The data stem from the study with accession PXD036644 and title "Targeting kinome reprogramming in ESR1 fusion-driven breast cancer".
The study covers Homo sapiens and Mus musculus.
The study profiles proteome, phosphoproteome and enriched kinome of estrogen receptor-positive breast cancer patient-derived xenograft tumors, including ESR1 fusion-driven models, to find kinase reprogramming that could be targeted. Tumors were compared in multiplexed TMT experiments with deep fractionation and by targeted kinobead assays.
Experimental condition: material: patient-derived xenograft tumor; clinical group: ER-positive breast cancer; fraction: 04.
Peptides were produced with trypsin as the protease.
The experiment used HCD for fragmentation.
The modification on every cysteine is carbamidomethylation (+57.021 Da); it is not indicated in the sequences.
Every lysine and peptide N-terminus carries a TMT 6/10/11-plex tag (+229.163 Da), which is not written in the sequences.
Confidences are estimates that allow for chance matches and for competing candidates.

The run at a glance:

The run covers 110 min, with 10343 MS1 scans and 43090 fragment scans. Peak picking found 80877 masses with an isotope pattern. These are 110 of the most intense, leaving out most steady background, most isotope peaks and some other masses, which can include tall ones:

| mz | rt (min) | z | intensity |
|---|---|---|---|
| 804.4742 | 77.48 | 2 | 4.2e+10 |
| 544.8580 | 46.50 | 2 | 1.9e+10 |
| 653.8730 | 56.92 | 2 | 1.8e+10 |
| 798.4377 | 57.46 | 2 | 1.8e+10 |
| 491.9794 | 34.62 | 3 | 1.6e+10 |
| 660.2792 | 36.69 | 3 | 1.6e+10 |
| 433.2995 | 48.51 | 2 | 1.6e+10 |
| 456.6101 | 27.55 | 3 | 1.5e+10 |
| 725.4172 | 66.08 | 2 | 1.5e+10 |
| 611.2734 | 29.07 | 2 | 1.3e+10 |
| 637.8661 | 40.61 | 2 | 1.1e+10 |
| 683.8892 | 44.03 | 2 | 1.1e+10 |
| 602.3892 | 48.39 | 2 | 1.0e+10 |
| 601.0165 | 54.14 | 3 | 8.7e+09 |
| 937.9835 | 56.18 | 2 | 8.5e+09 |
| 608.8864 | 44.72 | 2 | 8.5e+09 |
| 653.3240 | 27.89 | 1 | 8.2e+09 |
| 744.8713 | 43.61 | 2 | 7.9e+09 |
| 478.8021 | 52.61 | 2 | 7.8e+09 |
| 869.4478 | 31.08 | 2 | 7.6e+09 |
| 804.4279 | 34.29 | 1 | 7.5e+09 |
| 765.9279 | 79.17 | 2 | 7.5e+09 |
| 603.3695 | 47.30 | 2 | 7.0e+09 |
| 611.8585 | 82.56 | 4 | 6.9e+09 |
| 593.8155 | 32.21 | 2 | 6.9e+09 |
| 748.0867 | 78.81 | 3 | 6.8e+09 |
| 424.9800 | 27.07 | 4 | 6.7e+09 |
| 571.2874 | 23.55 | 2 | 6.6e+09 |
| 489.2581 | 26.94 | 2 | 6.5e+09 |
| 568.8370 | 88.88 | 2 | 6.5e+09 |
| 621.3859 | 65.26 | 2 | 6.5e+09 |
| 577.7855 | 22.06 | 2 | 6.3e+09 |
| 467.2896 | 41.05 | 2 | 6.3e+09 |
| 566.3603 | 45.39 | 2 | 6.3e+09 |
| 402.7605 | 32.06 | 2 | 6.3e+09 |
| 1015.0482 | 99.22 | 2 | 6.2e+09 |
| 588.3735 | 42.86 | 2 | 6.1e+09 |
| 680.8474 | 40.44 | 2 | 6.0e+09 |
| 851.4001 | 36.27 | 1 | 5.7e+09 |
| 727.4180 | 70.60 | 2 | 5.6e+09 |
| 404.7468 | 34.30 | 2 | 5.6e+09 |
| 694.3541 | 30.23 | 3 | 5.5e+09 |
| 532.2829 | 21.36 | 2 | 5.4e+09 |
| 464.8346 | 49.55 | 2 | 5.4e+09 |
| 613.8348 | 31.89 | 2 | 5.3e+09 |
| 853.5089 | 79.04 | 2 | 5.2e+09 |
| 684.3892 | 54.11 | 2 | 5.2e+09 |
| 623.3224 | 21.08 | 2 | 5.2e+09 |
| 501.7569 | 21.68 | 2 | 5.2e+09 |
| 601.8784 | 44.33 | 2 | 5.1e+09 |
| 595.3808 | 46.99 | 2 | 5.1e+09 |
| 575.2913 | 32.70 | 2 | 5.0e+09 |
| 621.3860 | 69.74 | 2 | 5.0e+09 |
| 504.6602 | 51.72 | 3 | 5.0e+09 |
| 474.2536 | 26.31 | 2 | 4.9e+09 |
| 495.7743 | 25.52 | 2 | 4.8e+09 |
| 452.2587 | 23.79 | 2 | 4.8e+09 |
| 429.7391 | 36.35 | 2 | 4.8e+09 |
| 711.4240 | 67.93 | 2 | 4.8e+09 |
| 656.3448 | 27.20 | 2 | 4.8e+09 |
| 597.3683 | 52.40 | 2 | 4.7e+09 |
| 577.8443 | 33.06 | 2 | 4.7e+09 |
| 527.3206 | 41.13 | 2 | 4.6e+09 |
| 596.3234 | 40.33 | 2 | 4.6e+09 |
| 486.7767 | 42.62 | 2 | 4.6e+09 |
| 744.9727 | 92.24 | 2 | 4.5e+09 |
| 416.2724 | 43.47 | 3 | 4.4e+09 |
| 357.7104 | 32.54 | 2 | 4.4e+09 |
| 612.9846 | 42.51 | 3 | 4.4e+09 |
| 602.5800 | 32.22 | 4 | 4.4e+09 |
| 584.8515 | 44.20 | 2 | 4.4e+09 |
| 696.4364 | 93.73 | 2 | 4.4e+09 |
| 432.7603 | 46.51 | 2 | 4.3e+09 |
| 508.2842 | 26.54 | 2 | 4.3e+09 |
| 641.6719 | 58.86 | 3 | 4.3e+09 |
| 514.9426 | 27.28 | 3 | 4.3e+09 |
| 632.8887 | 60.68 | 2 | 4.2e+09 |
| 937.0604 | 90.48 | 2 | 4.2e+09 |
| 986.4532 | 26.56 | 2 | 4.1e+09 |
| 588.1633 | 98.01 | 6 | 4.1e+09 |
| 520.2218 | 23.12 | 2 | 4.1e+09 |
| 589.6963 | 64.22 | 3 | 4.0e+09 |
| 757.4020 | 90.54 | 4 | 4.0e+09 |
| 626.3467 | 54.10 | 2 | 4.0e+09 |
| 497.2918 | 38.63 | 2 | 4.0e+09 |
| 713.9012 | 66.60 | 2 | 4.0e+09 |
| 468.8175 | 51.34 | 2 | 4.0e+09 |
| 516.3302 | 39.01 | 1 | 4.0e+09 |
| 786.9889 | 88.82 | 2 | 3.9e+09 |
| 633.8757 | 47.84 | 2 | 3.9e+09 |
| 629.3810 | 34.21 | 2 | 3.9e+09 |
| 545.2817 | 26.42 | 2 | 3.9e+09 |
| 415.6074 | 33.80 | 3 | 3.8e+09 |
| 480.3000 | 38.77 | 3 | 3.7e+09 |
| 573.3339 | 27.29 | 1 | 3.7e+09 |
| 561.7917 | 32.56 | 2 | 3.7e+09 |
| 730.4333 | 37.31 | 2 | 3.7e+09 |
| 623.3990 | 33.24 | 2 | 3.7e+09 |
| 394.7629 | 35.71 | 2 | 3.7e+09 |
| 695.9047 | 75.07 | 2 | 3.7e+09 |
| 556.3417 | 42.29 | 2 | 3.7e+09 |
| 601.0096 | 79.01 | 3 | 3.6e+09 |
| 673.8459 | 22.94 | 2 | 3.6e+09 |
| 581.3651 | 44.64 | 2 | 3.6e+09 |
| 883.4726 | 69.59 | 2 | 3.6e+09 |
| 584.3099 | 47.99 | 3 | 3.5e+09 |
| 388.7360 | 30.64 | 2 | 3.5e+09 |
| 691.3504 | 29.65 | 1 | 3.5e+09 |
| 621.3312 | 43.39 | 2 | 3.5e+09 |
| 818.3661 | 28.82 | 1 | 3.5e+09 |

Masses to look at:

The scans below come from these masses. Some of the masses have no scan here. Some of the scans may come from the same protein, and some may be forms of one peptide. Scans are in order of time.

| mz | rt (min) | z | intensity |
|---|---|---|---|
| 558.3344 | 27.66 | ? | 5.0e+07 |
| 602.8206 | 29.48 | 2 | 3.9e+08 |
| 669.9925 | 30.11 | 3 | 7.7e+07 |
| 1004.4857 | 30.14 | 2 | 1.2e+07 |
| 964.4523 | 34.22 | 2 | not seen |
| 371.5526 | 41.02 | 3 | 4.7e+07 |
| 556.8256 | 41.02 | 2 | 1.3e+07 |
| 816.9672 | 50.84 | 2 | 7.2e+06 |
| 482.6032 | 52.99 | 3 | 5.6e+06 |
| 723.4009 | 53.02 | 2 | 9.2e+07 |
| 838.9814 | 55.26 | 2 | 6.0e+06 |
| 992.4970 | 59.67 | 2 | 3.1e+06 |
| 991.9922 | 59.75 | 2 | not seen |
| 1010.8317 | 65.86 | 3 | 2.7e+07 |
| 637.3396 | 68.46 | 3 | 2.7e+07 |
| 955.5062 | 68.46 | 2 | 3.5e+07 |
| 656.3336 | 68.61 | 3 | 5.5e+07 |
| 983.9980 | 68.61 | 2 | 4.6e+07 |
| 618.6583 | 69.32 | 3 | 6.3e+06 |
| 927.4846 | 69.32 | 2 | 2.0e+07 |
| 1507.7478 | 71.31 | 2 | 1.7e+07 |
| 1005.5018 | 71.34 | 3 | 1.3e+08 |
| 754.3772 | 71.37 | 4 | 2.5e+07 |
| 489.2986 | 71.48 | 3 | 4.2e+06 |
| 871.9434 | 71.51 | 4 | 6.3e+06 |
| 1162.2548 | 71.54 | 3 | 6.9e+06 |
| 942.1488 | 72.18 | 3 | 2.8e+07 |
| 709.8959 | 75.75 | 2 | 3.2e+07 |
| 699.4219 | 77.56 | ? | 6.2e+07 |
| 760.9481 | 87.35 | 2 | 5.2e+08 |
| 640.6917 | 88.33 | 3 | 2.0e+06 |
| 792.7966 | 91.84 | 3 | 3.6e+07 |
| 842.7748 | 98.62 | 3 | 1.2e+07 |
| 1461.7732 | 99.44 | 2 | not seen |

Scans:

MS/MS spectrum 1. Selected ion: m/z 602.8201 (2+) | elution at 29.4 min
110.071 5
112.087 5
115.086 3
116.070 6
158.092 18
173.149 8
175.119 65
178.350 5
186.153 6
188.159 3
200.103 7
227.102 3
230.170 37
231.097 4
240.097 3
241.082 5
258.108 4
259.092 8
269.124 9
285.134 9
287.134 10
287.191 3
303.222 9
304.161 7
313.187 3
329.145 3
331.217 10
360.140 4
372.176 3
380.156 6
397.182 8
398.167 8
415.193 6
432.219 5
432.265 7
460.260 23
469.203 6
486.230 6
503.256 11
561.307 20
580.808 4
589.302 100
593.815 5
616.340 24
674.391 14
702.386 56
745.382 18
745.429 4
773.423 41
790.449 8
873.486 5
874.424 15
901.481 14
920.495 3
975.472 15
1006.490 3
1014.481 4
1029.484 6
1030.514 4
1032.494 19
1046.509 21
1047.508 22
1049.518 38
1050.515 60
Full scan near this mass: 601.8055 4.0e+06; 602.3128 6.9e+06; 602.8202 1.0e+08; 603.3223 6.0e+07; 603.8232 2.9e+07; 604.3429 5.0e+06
Proposed peptide: TEEIAQER (confidence 99%)
Interpreted peaks: immonium R-NH3 = 112.087, y1-NH3+ = 158.092, y1+ = 175.119, internal-AQ = 200.103, cleaved tag = 230.170, internal-EE-CO = 231.097, internal-QE-H2O = 240.097, internal-EE-H2O = 241.082, internal-QE = 258.108, internal-EE = 259.092, y2-NH3+ = 287.134, a1+ = 303.222, y2+ = 304.161, internal-IAQ = 313.187, internal-AQE = 329.145, b1+ = 331.217, internal-EEI = 372.176, y3-NH3+ = 415.193, y3+ = 432.219, a2+ = 432.265, b2+ = 460.260, y4-NH3+ = 486.230, y4+ = 503.256, a3+ = 561.307, b3+ = 589.302, precursor-H2O++ = 593.815, y5+ = 616.340, a4+ = 674.391, b4+ = 702.386, y6+ = 745.382, a5+ = 745.429, b5+ = 773.423, a6+ = 873.486, y7+ = 874.424, b6+ = 901.481

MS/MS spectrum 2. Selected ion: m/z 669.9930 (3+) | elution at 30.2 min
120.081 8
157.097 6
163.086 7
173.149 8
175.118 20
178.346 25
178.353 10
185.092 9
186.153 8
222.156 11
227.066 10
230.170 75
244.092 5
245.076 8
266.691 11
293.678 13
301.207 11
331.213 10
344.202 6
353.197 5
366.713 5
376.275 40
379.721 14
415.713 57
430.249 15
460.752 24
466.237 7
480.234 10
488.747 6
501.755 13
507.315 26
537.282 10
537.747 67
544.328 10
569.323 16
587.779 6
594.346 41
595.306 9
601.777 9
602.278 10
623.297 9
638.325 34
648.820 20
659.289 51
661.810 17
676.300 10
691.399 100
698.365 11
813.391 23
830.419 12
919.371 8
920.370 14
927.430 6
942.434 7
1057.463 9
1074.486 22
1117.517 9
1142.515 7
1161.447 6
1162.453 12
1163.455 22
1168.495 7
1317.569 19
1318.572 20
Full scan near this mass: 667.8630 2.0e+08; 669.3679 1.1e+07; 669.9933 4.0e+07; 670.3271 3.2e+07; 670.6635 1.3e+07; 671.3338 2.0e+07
Proposed peptide: AEREDEDQDPSMK (confidence 99%)
Interpreted peaks: internal-PS-CO = 157.097, internal-PS = 185.092, internal-ED-H2O = 227.066, cleaved tag = 230.170, internal-DQ = 244.092, internal-ED = 245.076, b3++ = 293.678, b1+ = 301.207, y1+ = 376.275, b5++ = 415.713, b2+ = 430.249, b6++ = 480.234, y2+ = 507.315, b7++ = 537.747, b3-NH3+ = 569.323, y3+ = 594.346, b8++ = 601.777, b8++ iso1 = 602.278, b9++ = 659.289, y4+ = 691.399, b4-NH3+ = 698.365, b5-NH3+ = 813.391, b5+ = 830.419, b6-NH3+ = 942.434, b7-NH3+ = 1057.463, b7+ = 1074.486, b9+ = 1317.569, b9+ iso1 = 1318.572

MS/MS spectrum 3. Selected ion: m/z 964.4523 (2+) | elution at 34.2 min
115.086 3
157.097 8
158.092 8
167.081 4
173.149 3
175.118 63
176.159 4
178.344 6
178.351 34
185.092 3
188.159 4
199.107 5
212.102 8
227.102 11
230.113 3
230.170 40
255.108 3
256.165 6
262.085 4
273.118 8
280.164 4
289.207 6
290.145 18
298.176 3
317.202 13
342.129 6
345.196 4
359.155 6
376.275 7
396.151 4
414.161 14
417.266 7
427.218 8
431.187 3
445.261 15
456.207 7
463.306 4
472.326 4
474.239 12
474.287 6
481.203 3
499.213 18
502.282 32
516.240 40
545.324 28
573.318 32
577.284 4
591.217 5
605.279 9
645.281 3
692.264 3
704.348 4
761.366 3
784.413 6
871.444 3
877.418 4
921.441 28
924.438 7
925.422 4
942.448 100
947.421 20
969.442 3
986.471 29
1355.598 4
Proposed peptide: SQGAPNSDPSLEPEDR (confidence 90%)
Interpreted peaks: internal-PS-CO = 157.097, y1-NH3+ = 158.092, internal-PS-H2O = 167.081, y1+ = 175.118, internal-PS = 185.092, internal-EP-CO = 199.107, internal-PN = 212.102, internal-EP = 227.102, cleaved tag = 230.170, y2-NH3+ = 273.118, internal-PSL-H2O = 280.164, a1+ = 289.207, y2+ = 290.145, internal-PSL = 298.176, b1+ = 317.202, internal-PED = 342.129, internal-PNSD = 414.161, a2+ = 417.266, internal-PSLE = 427.218, b2+ = 445.261, a3+ = 474.287, y4-NH3+ = 499.213, b3+ = 502.282, y4+ = 516.240, a4+ = 545.324, b4+ = 573.318, y5+ = 645.281, b6+ = 784.413, b7+ = 871.444, y8-H2O+ = 924.438, y8-NH3+ = 925.422, y8+ = 942.448, b8-NH3+ = 969.442, b8+ = 986.471, y12+ = 1355.598

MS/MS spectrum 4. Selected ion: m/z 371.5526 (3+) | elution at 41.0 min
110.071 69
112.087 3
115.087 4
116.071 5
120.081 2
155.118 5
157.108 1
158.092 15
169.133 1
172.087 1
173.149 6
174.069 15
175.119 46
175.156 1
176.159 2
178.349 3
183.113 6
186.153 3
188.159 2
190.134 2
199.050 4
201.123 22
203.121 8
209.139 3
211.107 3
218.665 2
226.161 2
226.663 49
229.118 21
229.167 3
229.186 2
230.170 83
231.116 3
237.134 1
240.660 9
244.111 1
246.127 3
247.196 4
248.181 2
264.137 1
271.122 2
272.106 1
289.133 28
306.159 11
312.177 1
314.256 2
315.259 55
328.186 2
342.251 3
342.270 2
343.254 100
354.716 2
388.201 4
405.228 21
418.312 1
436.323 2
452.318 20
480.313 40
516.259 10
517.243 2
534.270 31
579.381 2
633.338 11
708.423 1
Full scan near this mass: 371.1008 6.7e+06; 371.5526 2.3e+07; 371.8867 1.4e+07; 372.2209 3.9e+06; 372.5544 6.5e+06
Proposed peptide: LHVEVMR (confidence 99%)
Interpreted peaks: immonium H = 110.071, immonium R-NH3 = 112.087, y1-H2O+ = 157.108, y1-NH3+ = 158.092, y1+ = 175.119, internal-VE-CO = 201.123, internal-VM-CO = 203.121, internal-HV-CO = 209.139, internal-VE-H2O = 211.107, internal-VE = 229.118, cleaved tag = 230.170, internal-VM = 231.116, internal-HV = 237.134, b2++ = 240.660, y2-NH3+ = 289.133, y2+ = 306.159, a1+ = 315.259, internal-VEV = 328.186, b1+ = 343.254, b4++ = 354.716, y3-NH3+ = 388.201, y3+ = 405.228, a2+ = 452.318, b2+ = 480.313, y4-H2O+ = 516.259, y4-NH3+ = 517.243, y4+ = 534.270, b3+ = 579.381, y5+ = 633.338, b4+ = 708.423

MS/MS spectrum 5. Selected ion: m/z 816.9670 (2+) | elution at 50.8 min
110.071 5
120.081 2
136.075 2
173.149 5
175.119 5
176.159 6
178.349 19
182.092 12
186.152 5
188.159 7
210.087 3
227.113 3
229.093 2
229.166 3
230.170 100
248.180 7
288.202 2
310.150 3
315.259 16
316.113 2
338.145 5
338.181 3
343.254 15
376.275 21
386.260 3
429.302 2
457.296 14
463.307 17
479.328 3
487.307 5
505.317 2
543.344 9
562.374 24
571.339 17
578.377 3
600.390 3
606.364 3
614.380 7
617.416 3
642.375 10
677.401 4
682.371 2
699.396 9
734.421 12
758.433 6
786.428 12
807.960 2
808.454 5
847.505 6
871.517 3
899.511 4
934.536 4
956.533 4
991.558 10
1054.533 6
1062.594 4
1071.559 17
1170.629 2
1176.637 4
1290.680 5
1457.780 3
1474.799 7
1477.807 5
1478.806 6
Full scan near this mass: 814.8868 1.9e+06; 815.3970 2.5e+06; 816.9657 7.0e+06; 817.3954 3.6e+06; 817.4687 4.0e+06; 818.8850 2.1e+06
Proposed peptide: INNAGSLGDVSK (confidence 99%)
Interpreted peaks: internal-NN = 229.093, cleaved tag = 230.170, a1+ = 315.259, b1+ = 343.254, y1+ = 376.275, a2+ = 429.302, b2+ = 457.296, y2+ = 463.307, a3+ = 543.344, y3+ = 562.374, b3+ = 571.339, a4+ = 614.380, b4+ = 642.375, y4+ = 677.401, b5-NH3+ = 682.371, b5+ = 699.396, y5+ = 734.421, a6+ = 758.433, b6+ = 786.428, precursor-H2O++ = 807.960, precursor-NH3++ = 808.454, y6+ = 847.505, a7+ = 871.517, b7+ = 899.511, y7+ = 934.536, b8+ = 956.533, y8+ = 991.558, b9-NH3+ = 1054.533, y9+ = 1062.594, b9+ = 1071.559, b10+ = 1170.629, y10+ = 1176.637, y11+ = 1290.680

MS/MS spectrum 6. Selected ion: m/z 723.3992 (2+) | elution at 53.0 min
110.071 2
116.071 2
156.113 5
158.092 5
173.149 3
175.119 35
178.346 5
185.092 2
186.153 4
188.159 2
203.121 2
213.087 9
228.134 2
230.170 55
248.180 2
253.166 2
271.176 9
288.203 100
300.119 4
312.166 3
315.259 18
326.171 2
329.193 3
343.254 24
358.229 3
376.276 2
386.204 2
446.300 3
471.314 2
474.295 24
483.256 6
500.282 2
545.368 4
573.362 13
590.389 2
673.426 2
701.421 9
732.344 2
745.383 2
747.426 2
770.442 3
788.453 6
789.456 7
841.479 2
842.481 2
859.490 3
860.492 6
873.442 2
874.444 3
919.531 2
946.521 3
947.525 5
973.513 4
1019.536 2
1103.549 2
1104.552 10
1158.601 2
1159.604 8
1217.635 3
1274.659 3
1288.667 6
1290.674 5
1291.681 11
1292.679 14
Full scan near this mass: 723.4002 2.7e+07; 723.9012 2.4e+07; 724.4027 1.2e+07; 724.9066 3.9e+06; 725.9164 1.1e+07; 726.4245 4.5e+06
Proposed peptide: IMVQSASPDIR (confidence 99%)
Interpreted peaks: y1-NH3+ = 158.092, y1+ = 175.119, internal-SP = 185.092, internal-PD = 213.087, internal-VQ = 228.134, cleaved tag = 230.170, y2-NH3+ = 271.176, y2+ = 288.203, internal-SPD = 300.119, a1+ = 315.259, internal-PDI = 326.171, b1+ = 343.254, y3-NH3+ = 386.204, a2+ = 446.300, b2+ = 474.295, y4-NH3+ = 483.256, y4+ = 500.282, a3+ = 545.368, b3+ = 573.362, a4+ = 673.426, b4+ = 701.421, y7+ = 745.383, b5-H2O+ = 770.442, b5+ = 788.453, b6-H2O+ = 841.479, b6-H2O+ iso1 = 842.481, b6+ = 859.490, y8+ = 873.442, b7+ = 946.521, y10+ = 1103.549, b9+ = 1158.601

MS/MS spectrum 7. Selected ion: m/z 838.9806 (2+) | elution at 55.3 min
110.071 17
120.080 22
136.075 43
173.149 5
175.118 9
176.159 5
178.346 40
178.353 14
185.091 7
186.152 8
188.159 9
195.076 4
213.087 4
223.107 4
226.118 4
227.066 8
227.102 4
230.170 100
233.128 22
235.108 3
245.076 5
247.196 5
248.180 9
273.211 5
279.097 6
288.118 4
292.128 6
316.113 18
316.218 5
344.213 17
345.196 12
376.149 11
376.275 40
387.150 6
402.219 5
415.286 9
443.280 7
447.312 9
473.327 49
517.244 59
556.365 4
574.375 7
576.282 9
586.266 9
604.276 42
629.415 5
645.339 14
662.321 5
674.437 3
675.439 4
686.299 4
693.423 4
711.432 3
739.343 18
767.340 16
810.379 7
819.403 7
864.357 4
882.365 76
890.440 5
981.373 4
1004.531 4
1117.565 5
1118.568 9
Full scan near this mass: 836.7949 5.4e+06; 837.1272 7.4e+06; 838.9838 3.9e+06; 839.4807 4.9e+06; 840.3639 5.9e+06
Proposed peptide: NVSDSSALNLAK (confidence 90%)
Interpreted peaks: cleaved tag = 230.170, a1+ = 316.218, b1+ = 344.213, y1+ = 376.275, a2+ = 415.286, b2+ = 443.280, y2+ = 447.312, b4+ = 645.339, y4+ = 674.437, b6+ = 819.403, b7+ = 890.440, b9+ = 1117.565

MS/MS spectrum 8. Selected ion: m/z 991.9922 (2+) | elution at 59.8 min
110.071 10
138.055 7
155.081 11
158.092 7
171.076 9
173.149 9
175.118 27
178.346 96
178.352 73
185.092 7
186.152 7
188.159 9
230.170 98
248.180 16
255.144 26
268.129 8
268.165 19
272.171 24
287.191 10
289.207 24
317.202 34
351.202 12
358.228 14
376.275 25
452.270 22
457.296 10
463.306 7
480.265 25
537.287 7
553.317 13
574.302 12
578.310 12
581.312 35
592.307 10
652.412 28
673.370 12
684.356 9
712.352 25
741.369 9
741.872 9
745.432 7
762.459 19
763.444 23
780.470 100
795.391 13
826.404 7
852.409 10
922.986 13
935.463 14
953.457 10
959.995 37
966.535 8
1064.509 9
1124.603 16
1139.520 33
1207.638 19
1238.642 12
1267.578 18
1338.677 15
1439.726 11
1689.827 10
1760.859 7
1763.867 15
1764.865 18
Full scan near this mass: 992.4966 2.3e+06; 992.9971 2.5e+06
Proposed peptide: SYTMM(ox)GTADQPGLIPR (confidence 98%)
Interpreted peaks: y1-NH3+ = 158.092, y1+ = 175.118, cleaved tag = 230.170, y2-NH3+ = 255.144, internal-PGL = 268.165, y2+ = 272.171, a1+ = 289.207, b1+ = 317.202, a2+ = 452.270, b2+ = 480.265, a3+ = 553.317, b3+ = 581.312, y6+ = 652.412, a4+ = 684.356, b4+ = 712.352, y7-NH3+ = 763.444, y7+ = 780.470, b5-CH4SO+ = 795.391, b6-CH4SO+ = 852.409, b7-CH4SO+ = 953.457, precursor-CH4SO++ = 959.995, y9+ = 966.535, y11+ = 1124.603, b9-CH4SO+ = 1139.520, y12-CH4SO+ = 1207.638, b10-CH4SO+ = 1267.578, y13-CH4SO+ = 1338.677, y14-CH4SO+ = 1439.726

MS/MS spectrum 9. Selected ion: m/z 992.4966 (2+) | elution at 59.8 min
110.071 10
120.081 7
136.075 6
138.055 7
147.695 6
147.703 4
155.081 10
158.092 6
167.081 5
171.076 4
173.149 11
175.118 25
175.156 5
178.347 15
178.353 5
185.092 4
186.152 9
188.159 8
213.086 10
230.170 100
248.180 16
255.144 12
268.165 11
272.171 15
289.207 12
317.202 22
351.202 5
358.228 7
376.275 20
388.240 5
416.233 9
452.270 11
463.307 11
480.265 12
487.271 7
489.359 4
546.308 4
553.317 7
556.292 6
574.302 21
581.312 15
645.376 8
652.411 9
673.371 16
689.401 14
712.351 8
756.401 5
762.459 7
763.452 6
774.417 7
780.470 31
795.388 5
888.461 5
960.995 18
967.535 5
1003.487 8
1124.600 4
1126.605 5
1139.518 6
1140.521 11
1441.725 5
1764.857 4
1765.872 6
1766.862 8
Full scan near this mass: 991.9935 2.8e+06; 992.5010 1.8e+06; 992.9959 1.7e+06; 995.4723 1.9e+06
Proposed peptide: SYTMM(ox)GTADQPGLIPR with an M+1 precursor (confidence 95%)
Interpreted peaks: immonium Y = 136.075, y1-NH3+ = 158.092, y1+ = 175.118, cleaved tag = 230.170, y2-NH3+ = 255.144, internal-PGL = 268.165, y2+ = 272.171, a1+ = 289.207, b1+ = 317.202, a2+ = 452.270, b2+ = 480.265, a3+ = 553.317, b3+ = 581.312, y6+ = 652.411, b4+ = 712.351, y7+ = 780.470, b5-CH4SO+ = 795.388, y11+ = 1124.600, b9-CH4SO+ = 1139.518, b9-CH4SO+ iso1 = 1140.521

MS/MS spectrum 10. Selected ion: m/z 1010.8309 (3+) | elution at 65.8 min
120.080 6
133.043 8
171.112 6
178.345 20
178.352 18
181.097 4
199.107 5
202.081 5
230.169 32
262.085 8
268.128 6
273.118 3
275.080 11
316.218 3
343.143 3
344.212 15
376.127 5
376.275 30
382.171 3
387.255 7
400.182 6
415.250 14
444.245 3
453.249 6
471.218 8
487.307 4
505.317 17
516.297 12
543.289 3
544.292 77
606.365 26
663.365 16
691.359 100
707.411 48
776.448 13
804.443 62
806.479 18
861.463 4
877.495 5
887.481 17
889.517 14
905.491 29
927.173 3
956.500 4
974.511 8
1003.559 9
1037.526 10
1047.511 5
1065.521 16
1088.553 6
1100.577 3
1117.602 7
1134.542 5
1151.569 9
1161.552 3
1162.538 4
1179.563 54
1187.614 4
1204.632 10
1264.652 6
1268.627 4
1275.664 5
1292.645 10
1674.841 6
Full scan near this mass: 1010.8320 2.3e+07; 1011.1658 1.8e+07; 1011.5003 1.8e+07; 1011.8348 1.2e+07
Proposed peptide: NAEFLTCNIPTSNASNNM(ox)VTTEK (confidence 99%)
Interpreted peaks: immonium F = 120.080, immonium C(cam) = 133.043, internal-PT-CO = 171.112, internal-PT-H2O = 181.097, internal-PT = 199.107, internal-SN = 202.081, cleaved tag = 230.169, internal-TC = 262.085, internal-SNA = 273.118, internal-CN = 275.080, a1+ = 316.218, b1+ = 344.212, internal-TCN = 376.127, y1+ = 376.275, a2+ = 387.255, internal-PTSN = 400.182, b2+ = 415.250, internal-PTSNA = 471.218, y2-H2O+ = 487.307, y2+ = 505.317, a3+ = 516.297, b3+ = 544.292, y3+ = 606.365, a4+ = 663.365, b4+ = 691.359, y4+ = 707.411, a5+ = 776.448, b5+ = 804.443, y5+ = 806.479, a6+ = 877.495, b6-H2O+ = 887.481, y6-CH4SO+ = 889.517, b6+ = 905.491, y7-CH4SO+ = 1003.559, a7+ = 1037.526, b7-H2O+ = 1047.511, b7+ = 1065.521, y8-CH4SO+ = 1117.602, a8+ = 1151.569, b8-H2O+ = 1161.552, b8-NH3+ = 1162.538, b8+ = 1179.563, y9-CH4SO+ = 1204.632, a9+ = 1264.652, y9+ = 1268.627, y10-CH4SO+ = 1275.664, b9+ = 1292.645, y14-CH4SO+ = 1674.841

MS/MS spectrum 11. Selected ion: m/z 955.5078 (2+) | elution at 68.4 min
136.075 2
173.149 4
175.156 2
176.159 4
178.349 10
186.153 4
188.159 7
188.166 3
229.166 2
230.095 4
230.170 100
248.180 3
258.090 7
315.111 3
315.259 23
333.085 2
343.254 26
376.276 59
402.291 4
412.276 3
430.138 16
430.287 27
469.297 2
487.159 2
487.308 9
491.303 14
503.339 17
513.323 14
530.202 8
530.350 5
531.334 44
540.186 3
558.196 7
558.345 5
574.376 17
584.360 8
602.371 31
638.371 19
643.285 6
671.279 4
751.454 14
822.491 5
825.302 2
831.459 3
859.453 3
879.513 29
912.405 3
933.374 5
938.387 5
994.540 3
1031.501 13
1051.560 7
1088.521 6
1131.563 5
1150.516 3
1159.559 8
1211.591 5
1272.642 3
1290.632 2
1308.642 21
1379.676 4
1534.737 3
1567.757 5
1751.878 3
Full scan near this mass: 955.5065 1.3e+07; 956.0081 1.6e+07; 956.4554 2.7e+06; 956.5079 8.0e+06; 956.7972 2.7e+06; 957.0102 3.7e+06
Proposed peptide: ISTAPCGDGALFDK (confidence 99%)
Interpreted peaks: internal-PC-CO = 230.095, cleaved tag = 230.170, internal-PC = 258.090, internal-PCG = 315.111, a1+ = 315.259, internal-CGD = 333.085, b1+ = 343.254, y1+ = 376.276, a2+ = 402.291, b2-H2O+ = 412.276, internal-PCGD = 430.138, b2+ = 430.287, internal-PCGDG = 487.159, y2+ = 491.303, a3+ = 503.339, b3-H2O+ = 513.323, b3+ = 531.334, internal-PCGDGA = 558.196, a4+ = 574.376, b4-H2O+ = 584.360, b4+ = 602.371, y3+ = 638.371, y4+ = 751.454, y5+ = 822.491, a6+ = 831.459, b6+ = 859.453, y6+ = 879.513, y7+ = 994.540, b8+ = 1031.501, y8+ = 1051.560, b9+ = 1088.521, a10+ = 1131.563, b10+ = 1159.559, y9+ = 1211.591, b11+ = 1272.642, y10-H2O+ = 1290.632, y10+ = 1308.642, y11+ = 1379.676, b13+ = 1534.737, y13+ = 1567.757

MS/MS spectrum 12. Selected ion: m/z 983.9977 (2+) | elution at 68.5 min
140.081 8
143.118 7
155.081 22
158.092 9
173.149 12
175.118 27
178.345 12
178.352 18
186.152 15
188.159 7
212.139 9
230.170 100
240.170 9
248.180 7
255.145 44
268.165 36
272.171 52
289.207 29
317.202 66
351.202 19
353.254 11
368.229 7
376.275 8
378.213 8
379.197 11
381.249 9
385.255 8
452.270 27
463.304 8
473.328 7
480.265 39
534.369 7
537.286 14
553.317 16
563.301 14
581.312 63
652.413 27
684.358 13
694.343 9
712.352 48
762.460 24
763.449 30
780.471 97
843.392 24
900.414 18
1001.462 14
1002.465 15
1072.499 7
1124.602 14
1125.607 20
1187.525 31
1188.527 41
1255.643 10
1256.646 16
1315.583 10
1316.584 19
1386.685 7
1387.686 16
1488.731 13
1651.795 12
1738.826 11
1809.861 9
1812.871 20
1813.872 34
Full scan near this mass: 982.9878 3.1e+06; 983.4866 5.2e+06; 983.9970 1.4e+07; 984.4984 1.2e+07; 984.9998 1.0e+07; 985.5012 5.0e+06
Relative to scan 8, the neutral mass is about 15.99 Da lighter. The peaks in common include scan 8's b2+, b3+, b4+, y1+, y2+, y6+, y7+ and y11+.
Proposed peptide: SYTMMGTADQPGLIPR (confidence 99%)
Interpreted peaks: internal-PG = 155.081, y1-NH3+ = 158.092, y1+ = 175.118, cleaved tag = 230.170, y2-NH3+ = 255.145, internal-PGL = 268.165, y2+ = 272.171, a1+ = 289.207, b1+ = 317.202, y3-NH3+ = 368.229, internal-PGLI = 381.249, y3+ = 385.255, a2+ = 452.270, b2+ = 480.265, a3+ = 553.317, b3-H2O+ = 563.301, b3+ = 581.312, y6+ = 652.413, a4+ = 684.358, b4-H2O+ = 694.343, b4+ = 712.352, y7-NH3+ = 763.449, y7+ = 780.471, b5+ = 843.392, b6+ = 900.414, b7+ = 1001.462, b7+ iso1 = 1002.465, b8+ = 1072.499, y11+ = 1124.602, b9+ = 1187.525, b9+ iso1 = 1188.527, y12+ = 1255.643, b10+ = 1315.583, y13+ = 1386.685

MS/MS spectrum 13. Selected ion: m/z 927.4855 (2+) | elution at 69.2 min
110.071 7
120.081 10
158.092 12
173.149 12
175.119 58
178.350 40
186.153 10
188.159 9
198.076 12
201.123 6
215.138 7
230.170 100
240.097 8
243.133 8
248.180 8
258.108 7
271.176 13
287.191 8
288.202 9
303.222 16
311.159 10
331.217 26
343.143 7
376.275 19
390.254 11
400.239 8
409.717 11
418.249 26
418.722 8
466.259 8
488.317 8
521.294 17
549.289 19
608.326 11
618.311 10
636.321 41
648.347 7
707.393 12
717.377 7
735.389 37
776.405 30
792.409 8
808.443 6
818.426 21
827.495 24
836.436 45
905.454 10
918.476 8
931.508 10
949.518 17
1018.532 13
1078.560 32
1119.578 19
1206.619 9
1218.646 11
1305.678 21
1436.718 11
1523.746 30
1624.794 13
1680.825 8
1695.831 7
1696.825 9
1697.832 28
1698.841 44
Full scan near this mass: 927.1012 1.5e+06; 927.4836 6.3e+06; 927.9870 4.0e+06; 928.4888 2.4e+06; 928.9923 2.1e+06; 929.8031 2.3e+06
Proposed peptide: TSMSVTLEQCSILR (confidence 99%)
Interpreted peaks: y1-NH3+ = 158.092, y1+ = 175.119, internal-VT = 201.123, internal-TL = 215.138, cleaved tag = 230.170, internal-EQ-H2O = 240.097, internal-LE = 243.133, internal-EQ = 258.108, y2-NH3+ = 271.176, y2+ = 288.202, a1+ = 303.222, b1+ = 331.217, a2+ = 390.254, b2-H2O+ = 400.239, b2+ = 418.249, y4+ = 488.317, a3+ = 521.294, b3+ = 549.289, a4+ = 608.326, b4-H2O+ = 618.311, b4+ = 636.321, y5+ = 648.347, a5+ = 707.393, b5-H2O+ = 717.377, b5+ = 735.389, y6+ = 776.405, a6+ = 808.443, b6-H2O+ = 818.426, b6+ = 836.436, y7+ = 905.454, precursor-H2O++ = 918.476, b7-H2O+ = 931.508, b7+ = 949.518, y8+ = 1018.532, b8+ = 1078.560, y9+ = 1119.578, b9+ = 1206.619, y10+ = 1218.646, y11+ = 1305.678, y12+ = 1436.718, y13+ = 1523.746

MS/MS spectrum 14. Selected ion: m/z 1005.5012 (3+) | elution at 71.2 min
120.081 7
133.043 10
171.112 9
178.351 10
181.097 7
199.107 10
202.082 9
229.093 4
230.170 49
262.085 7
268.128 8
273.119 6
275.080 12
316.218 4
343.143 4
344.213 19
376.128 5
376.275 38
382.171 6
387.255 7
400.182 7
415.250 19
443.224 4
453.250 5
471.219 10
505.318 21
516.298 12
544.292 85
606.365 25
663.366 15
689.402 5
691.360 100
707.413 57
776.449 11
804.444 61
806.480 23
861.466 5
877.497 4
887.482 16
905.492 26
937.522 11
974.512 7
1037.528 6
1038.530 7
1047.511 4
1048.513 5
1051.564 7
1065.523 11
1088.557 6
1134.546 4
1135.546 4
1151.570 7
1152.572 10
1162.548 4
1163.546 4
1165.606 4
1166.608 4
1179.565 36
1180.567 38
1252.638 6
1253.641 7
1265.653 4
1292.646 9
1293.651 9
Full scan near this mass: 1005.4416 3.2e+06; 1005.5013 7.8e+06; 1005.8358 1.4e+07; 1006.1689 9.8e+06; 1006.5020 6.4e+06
Relative to scan 10, this peptide measures about 15.99 Da lighter. Shared peaks include scan 10's b7+, b8+, b9+, y1+, y2+, y3+, y4+ and y5+. Shifted by that mass: scan 10's y9+ to 1252.638.
Proposed peptide: NAEFLTCNIPTSNASNNMVTTEK (confidence 99%)
Interpreted peaks: immonium F = 120.081, immonium C(cam) = 133.043, internal-PT-CO = 171.112, internal-PT-H2O = 181.097, internal-PT = 199.107, internal-SN = 202.082, internal-NN = 229.093, cleaved tag = 230.170, internal-TC = 262.085, internal-SNA = 273.119, internal-CN = 275.080, a1+ = 316.218, b1+ = 344.213, internal-TCN = 376.128, y1+ = 376.275, a2+ = 387.255, internal-PTSN = 400.182, b2+ = 415.250, internal-PTSNA = 471.219, y2+ = 505.318, a3+ = 516.298, b3+ = 544.292, y3+ = 606.365, a4+ = 663.366, y4-H2O+ = 689.402, b4+ = 691.360, y4+ = 707.413, a5+ = 776.449, b5+ = 804.444, y5+ = 806.480, a6+ = 877.497, b6-H2O+ = 887.482, b6+ = 905.492, y6+ = 937.522, a7+ = 1037.528, a7+ iso1 = 1038.530, b7-H2O+ = 1047.511, b7-H2O+ iso1 = 1048.513, y7+ = 1051.564, b7+ = 1065.523, a8+ = 1151.570, a8+ iso1 = 1152.572, b8-NH3+ = 1162.548, b8-NH3+ iso1 = 1163.546, y8+ = 1165.606, y8+ iso1 = 1166.608, b8+ = 1179.565, b8+ iso1 = 1180.567, y9+ = 1252.638, y9+ iso1 = 1253.641, b9+ = 1292.646, b9+ iso1 = 1293.651

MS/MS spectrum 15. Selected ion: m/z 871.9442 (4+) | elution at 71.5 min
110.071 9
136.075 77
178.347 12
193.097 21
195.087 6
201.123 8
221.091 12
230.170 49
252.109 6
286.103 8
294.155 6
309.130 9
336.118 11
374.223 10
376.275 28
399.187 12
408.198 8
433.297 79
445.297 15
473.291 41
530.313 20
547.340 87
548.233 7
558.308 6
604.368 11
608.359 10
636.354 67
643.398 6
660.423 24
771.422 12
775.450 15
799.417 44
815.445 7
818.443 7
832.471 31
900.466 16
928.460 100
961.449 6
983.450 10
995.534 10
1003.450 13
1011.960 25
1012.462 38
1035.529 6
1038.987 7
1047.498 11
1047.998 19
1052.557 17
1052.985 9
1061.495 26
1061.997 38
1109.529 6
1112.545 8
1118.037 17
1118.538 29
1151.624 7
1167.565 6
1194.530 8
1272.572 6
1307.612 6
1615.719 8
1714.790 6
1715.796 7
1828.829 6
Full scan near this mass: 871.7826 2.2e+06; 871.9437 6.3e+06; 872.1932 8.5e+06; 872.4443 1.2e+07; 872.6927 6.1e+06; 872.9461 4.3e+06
Proposed peptide: SGVYYEPSCTQNVNHGVLVVGYGDLNGK (confidence 99%)
Interpreted peaks: immonium H = 110.071, immonium Y = 136.075, internal-GY-CO = 193.097, internal-HG = 195.087, internal-GY = 221.091, cleaved tag = 230.170, internal-NH = 252.109, internal-HGV = 294.155, internal-NHG = 309.130, internal-YGD = 336.118, b2+ = 374.223, y1+ = 376.275, internal-VNHG = 408.198, y2+ = 433.297, a3+ = 445.297, b3+ = 473.291, y3-NH3+ = 530.313, y3+ = 547.340, a4+ = 608.359, b4+ = 636.354, y4-NH3+ = 643.398, y4+ = 660.423, a5+ = 771.422, y5+ = 775.450, b5+ = 799.417, y6-NH3+ = 815.445, y6+ = 832.471, a6+ = 900.466, b6+ = 928.460, b15++ = 983.450, y7+ = 995.534, b16-NH3++ = 1003.450, b16++ = 1011.960, b16++ iso1 = 1012.462, y8-NH3+ = 1035.529, y8+ = 1052.557, b17-NH3++ = 1052.985, b17++ = 1061.495, b17++ iso1 = 1061.997, b18-NH3++ = 1109.529, b8+ = 1112.545, b18++ = 1118.037, b18++ iso1 = 1118.538, y9+ = 1151.624, b19++ = 1167.565, b9+ = 1272.572, b12+ = 1615.719, b13+ = 1714.790, b13+ iso1 = 1715.796, b14+ = 1828.829

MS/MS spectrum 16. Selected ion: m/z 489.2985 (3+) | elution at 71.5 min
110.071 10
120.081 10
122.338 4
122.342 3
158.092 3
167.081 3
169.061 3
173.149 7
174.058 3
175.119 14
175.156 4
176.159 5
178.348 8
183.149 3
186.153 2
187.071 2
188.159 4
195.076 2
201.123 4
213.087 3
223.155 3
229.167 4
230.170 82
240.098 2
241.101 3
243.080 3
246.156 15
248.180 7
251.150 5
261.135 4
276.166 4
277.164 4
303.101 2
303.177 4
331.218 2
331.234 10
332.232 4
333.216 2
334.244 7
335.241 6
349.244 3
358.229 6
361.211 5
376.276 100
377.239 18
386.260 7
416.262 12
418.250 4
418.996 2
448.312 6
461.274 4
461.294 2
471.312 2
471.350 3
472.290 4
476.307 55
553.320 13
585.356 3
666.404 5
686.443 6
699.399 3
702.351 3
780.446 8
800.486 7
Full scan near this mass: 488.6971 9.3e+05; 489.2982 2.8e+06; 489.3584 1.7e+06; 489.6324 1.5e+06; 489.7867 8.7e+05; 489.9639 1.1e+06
Proposed peptide: FVPINLHLQR (confidence 99%)
Interpreted peaks: immonium H = 110.071, immonium F = 120.081, y1-NH3+ = 158.092, y1+ = 175.119, cleaved tag = 230.170, y4++ = 277.164, y2+ = 303.177, a1+ = 349.244, b1+ = 377.239, y3+ = 416.262, a2+ = 448.312, b2+ = 476.307, y4+ = 553.320, y5+ = 666.404, b4+ = 686.443, y6+ = 780.446, b5+ = 800.486

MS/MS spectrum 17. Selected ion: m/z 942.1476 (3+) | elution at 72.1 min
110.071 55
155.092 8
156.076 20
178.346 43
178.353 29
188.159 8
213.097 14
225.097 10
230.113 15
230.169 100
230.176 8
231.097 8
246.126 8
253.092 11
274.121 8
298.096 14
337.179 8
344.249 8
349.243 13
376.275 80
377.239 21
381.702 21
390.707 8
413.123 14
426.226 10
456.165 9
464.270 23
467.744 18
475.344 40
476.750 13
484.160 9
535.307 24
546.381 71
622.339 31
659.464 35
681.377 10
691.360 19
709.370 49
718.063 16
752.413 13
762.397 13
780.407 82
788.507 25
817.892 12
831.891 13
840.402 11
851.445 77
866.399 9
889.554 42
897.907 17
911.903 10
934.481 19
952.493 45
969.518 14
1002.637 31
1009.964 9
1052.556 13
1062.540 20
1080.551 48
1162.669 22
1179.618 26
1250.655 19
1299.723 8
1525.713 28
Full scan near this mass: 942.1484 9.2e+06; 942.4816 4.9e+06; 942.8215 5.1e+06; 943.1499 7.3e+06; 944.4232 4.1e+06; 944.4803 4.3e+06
Proposed peptide: FSASSAATQVACDHCLTEIAVK (confidence 99%)
Interpreted peaks: immonium H = 110.071, internal-DH-CO = 225.097, internal-TQ = 230.113, cleaved tag = 230.169, internal-TE = 231.097, internal-CL-CO = 246.126, internal-DH = 253.092, internal-CL = 274.121, internal-HC = 298.096, a1+ = 349.243, y1+ = 376.275, b1+ = 377.239, internal-CDH = 413.123, b2+ = 464.270, y2+ = 475.344, internal-ACDH = 484.160, b3+ = 535.307, y3+ = 546.381, b4+ = 622.339, y4+ = 659.464, a5+ = 681.377, b5-H2O+ = 691.360, b5+ = 709.370, a6+ = 752.413, b6-H2O+ = 762.397, b6+ = 780.407, y5+ = 788.507, b14++ = 831.891, b7+ = 851.445, y6+ = 889.554, b15++ = 911.903, b8-H2O+ = 934.481, b8+ = 952.493, y7+ = 1002.637, b17-H2O++ = 1009.964, a9+ = 1052.556, b9-H2O+ = 1062.540, b9+ = 1080.551, y8+ = 1162.669, b10+ = 1179.618, b11+ = 1250.655, y9+ = 1299.723, b13+ = 1525.713

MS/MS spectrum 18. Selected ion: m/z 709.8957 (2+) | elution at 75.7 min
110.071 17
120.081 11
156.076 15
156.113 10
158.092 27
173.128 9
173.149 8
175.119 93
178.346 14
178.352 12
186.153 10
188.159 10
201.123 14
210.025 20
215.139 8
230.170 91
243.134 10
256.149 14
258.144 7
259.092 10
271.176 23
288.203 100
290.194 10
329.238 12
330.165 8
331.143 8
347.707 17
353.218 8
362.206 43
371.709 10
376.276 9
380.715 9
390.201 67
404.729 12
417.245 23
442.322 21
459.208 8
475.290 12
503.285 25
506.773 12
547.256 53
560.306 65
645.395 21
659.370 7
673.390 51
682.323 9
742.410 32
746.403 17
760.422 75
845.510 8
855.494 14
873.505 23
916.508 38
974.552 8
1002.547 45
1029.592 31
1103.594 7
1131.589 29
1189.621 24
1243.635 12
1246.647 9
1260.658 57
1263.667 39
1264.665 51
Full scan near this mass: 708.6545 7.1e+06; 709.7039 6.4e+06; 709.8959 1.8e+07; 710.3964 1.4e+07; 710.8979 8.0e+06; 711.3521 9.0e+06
Proposed peptide: CLGISLEELR (confidence 99%)
Interpreted peaks: y1-NH3+ = 158.092, internal-IS-CO = 173.128, y1+ = 175.119, internal-IS = 201.123, internal-LE-CO = 215.139, cleaved tag = 230.170, internal-LE = 243.134, internal-GIS = 258.144, internal-EE = 259.092, y2-NH3+ = 271.176, y2+ = 288.203, internal-SLE = 330.165, a1+ = 362.206, b1+ = 390.201, y3+ = 417.245, internal-SLEE = 459.208, a2+ = 475.290, b2+ = 503.285, b3+ = 560.306, a4+ = 645.395, y5+ = 659.370, b4+ = 673.390, b5-H2O+ = 742.410, y6+ = 746.403, b5+ = 760.422, a6+ = 845.510, b6-H2O+ = 855.494, b6+ = 873.505, y8+ = 916.508, a7+ = 974.552, b7+ = 1002.547, y9+ = 1029.592, a8+ = 1103.594, b8+ = 1131.589

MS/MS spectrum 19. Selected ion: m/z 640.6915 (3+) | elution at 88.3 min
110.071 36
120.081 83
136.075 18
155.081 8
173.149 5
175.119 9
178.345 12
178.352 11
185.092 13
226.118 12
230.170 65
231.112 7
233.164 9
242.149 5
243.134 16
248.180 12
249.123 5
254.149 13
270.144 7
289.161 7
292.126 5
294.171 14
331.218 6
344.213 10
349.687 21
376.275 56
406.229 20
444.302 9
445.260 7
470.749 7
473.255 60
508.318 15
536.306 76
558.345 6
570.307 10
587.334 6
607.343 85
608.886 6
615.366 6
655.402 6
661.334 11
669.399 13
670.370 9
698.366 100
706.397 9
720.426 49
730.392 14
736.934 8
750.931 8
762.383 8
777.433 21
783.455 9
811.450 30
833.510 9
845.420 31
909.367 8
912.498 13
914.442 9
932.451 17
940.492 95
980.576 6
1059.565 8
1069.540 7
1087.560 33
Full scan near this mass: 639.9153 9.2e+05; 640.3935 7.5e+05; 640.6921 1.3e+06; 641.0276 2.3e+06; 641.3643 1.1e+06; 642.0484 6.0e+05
Proposed peptide: NEPQLEFILACK (confidence 99%)
Interpreted peaks: immonium F = 120.081, internal-PQ = 226.118, cleaved tag = 230.170, internal-QL = 242.149, internal-LE = 243.134, b1+ = 344.213, y1+ = 376.275, a2+ = 445.260, b2+ = 473.255, y2+ = 536.306, b3+ = 570.307, y3+ = 607.343, a4+ = 670.370, b4+ = 698.366, y4+ = 720.426, a5+ = 783.455, b5+ = 811.450, y5+ = 833.510, a6+ = 912.498, b6+ = 940.492, y6+ = 980.576, a7+ = 1059.565, b7-H2O+ = 1069.540, b7+ = 1087.560

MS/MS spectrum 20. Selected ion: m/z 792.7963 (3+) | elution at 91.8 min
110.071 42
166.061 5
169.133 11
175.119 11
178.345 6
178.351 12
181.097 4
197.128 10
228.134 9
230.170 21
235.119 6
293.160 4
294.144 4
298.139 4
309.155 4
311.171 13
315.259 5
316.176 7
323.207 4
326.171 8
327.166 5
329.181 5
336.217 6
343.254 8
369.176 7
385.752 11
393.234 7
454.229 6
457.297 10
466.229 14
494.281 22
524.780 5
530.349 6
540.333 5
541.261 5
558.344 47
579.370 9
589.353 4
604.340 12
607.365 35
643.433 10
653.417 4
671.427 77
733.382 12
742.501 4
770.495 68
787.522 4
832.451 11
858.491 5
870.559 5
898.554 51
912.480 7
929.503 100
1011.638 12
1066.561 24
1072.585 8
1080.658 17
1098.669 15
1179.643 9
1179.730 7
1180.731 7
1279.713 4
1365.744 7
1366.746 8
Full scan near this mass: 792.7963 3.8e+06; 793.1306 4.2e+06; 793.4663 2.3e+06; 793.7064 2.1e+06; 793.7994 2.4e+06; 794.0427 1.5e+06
Proposed peptide: LNTLVQISVIHPVEQSLTR (confidence 99%)
Interpreted peaks: immonium H = 110.071, internal-PV-CO = 169.133, y1+ = 175.119, internal-PV = 197.128, internal-VQ = 228.134, cleaved tag = 230.170, internal-HP = 235.119, internal-NTL-H2O = 311.171, a1+ = 315.259, internal-PVE = 326.171, internal-NTL = 329.181, b1+ = 343.254, internal-PVEQ = 454.229, b2+ = 457.297, y9-H2O++ = 524.780, a3+ = 530.349, b3-H2O+ = 540.333, internal-PVEQS = 541.261, b3+ = 558.344, y5+ = 604.340, a4+ = 643.433, b4-H2O+ = 653.417, b4+ = 671.427, y6+ = 733.382, a5+ = 742.501, b5+ = 770.495, y7+ = 832.451, a6+ = 870.559, b6+ = 898.554, y8-NH3+ = 912.480, y8+ = 929.503, b7+ = 1011.638, y9+ = 1066.561, b8-H2O+ = 1080.658, b8+ = 1098.669, y10+ = 1179.643, b9-H2O+ = 1179.730, b9-H2O+ iso1 = 1180.731, y12+ = 1365.744, y12+ iso1 = 1366.746

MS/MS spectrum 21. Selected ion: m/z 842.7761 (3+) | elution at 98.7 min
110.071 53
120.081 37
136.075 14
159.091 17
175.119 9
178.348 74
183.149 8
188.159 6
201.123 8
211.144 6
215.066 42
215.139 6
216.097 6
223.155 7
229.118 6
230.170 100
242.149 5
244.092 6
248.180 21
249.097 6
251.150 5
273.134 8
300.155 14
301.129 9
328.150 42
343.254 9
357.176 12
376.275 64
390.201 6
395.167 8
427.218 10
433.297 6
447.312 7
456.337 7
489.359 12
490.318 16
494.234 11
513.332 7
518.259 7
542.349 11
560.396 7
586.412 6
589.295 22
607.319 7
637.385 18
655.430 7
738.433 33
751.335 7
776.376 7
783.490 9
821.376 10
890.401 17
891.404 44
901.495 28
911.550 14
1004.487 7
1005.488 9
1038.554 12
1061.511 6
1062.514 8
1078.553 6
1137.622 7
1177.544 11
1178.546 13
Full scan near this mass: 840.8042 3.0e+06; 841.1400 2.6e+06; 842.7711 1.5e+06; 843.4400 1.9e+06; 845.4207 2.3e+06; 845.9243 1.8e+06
Proposed peptide: not identified

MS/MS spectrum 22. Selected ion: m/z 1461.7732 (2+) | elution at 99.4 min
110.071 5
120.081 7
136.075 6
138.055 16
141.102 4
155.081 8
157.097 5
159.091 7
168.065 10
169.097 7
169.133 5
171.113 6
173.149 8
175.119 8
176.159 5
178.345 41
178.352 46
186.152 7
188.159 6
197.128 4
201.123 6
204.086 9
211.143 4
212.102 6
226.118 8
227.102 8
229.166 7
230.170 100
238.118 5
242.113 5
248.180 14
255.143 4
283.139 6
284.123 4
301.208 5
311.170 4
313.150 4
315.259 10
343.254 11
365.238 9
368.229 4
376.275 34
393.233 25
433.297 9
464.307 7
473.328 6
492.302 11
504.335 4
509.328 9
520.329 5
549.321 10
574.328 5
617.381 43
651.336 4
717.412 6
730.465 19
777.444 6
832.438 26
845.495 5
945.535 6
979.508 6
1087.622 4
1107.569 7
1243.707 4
Proposed peptide: YVGPADFQEGTWVGVELDLPSGK (confidence 90%)
Interpreted peaks: immonium F = 120.081, immonium Y = 136.075, immonium W = 159.091, internal-GPA = 226.118, cleaved tag = 230.170, internal-PSG = 242.113, internal-PAD = 284.123, a1+ = 365.238, y1+ = 376.275, b1+ = 393.233, y2+ = 433.297, a2+ = 464.307, b2+ = 492.302, y3+ = 520.329, b3+ = 549.321, y4+ = 617.381, b5+ = 717.412, y5+ = 730.465, b6+ = 832.438, y6+ = 845.495, b7+ = 979.508, y8+ = 1087.622, b8+ = 1107.569, y10+ = 1243.707

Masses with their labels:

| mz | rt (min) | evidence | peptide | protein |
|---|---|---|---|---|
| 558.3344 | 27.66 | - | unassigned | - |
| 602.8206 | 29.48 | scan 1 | TEEIAQER | KIF13B (or a close relative) |
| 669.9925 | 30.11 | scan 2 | AEREDEDQDPSMK | KIF13B |
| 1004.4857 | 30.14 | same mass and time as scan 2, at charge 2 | AEREDEDQDPSMK | KIF13B |
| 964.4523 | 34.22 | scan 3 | SQGAPNSDPSLEPEDR | ADAR |
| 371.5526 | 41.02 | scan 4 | LHVEVMR | KIF13B (or a close relative) |
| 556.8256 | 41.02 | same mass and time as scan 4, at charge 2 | LHVEVMR | KIF13B (or a close relative) |
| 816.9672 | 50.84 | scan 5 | INNAGSLGDVSK | SPR |
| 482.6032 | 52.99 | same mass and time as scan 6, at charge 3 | IMVQSASPDIR | KIF13B |
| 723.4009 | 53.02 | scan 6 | IMVQSASPDIR | KIF13B |
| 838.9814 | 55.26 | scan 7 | NVSDSSALNLAK | ADAR |
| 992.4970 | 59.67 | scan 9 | SYTMM(ox)GTADQPGLIPR with an M+1 precursor | KIF13B |
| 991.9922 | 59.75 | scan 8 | SYTMM(ox)GTADQPGLIPR | KIF13B |
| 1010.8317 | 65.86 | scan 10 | NAEFLTCNIPTSNASNNM(ox)VTTEK | ADAR |
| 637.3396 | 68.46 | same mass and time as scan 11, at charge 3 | ISTAPCGDGALFDK | ADAR |
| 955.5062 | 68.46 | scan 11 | ISTAPCGDGALFDK | ADAR |
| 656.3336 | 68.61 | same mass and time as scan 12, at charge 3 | SYTMMGTADQPGLIPR | KIF13B |
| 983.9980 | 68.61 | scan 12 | SYTMMGTADQPGLIPR | KIF13B |
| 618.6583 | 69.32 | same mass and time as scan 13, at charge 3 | TSMSVTLEQCSILR | INPP4B |
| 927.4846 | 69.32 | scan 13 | TSMSVTLEQCSILR | INPP4B |
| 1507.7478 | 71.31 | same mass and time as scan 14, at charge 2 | NAEFLTCNIPTSNASNNMVTTEK | ADAR |
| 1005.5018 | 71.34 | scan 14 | NAEFLTCNIPTSNASNNMVTTEK | ADAR |
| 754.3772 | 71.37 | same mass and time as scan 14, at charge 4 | NAEFLTCNIPTSNASNNMVTTEK | ADAR |
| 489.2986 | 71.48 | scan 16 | FVPINLHLQR | INPP4B |
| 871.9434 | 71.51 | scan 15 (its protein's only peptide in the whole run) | SGVYYEPSCTQNVNHGVLVVGYGDLNGK | CTSS (rests on one peptide) |
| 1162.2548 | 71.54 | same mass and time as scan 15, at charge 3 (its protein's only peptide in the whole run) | SGVYYEPSCTQNVNHGVLVVGYGDLNGK | CTSS (rests on one peptide) |
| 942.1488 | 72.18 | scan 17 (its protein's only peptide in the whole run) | FSASSAATQVACDHCLTEIAVK | Trim25 (rests on one peptide) |
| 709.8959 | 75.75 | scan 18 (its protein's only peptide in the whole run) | CLGISLEELR | GALK2 (rests on one peptide) |
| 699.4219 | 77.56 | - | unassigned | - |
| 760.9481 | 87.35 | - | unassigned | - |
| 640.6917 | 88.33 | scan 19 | NEPQLEFILACK | INPP4B |
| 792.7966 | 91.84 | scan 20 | LNTLVQISVIHPVEQSLTR | INPP4B |
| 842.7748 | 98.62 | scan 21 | unassigned | - |
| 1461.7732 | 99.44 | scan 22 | YVGPADFQEGTWVGVELDLPSGK | KIF13B |

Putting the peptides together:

- Scans 1, 2, 4, 6, 8, 9, 12 and 22: 6 peptides of Kinesin-like protein KIF13B (KIF13B, Q9NQT8, Homo sapiens). These scans cover residues 110-125, 418-425, 551-563, 833-839, 1491-1501 and 1719-1741 of its 1826 residues. 2 of the peptides could also come from a close relative.
- Scans 3, 7, 10, 11 and 14: 4 peptides of Double-stranded RNA-specific adenosine deaminase (ADAR, P55265, Homo sapiens). These scans cover residues 217-232, 309-320, 386-408 and 961-974 of its 1226 residues.
- Scans 13, 16, 19 and 20: 4 peptides of Inositol polyphosphate 4-phosphatase type II (INPP4B, O15327, Homo sapiens). These scans cover residues 37-48, 59-77, 339-348 and 849-862 of its 924 residues.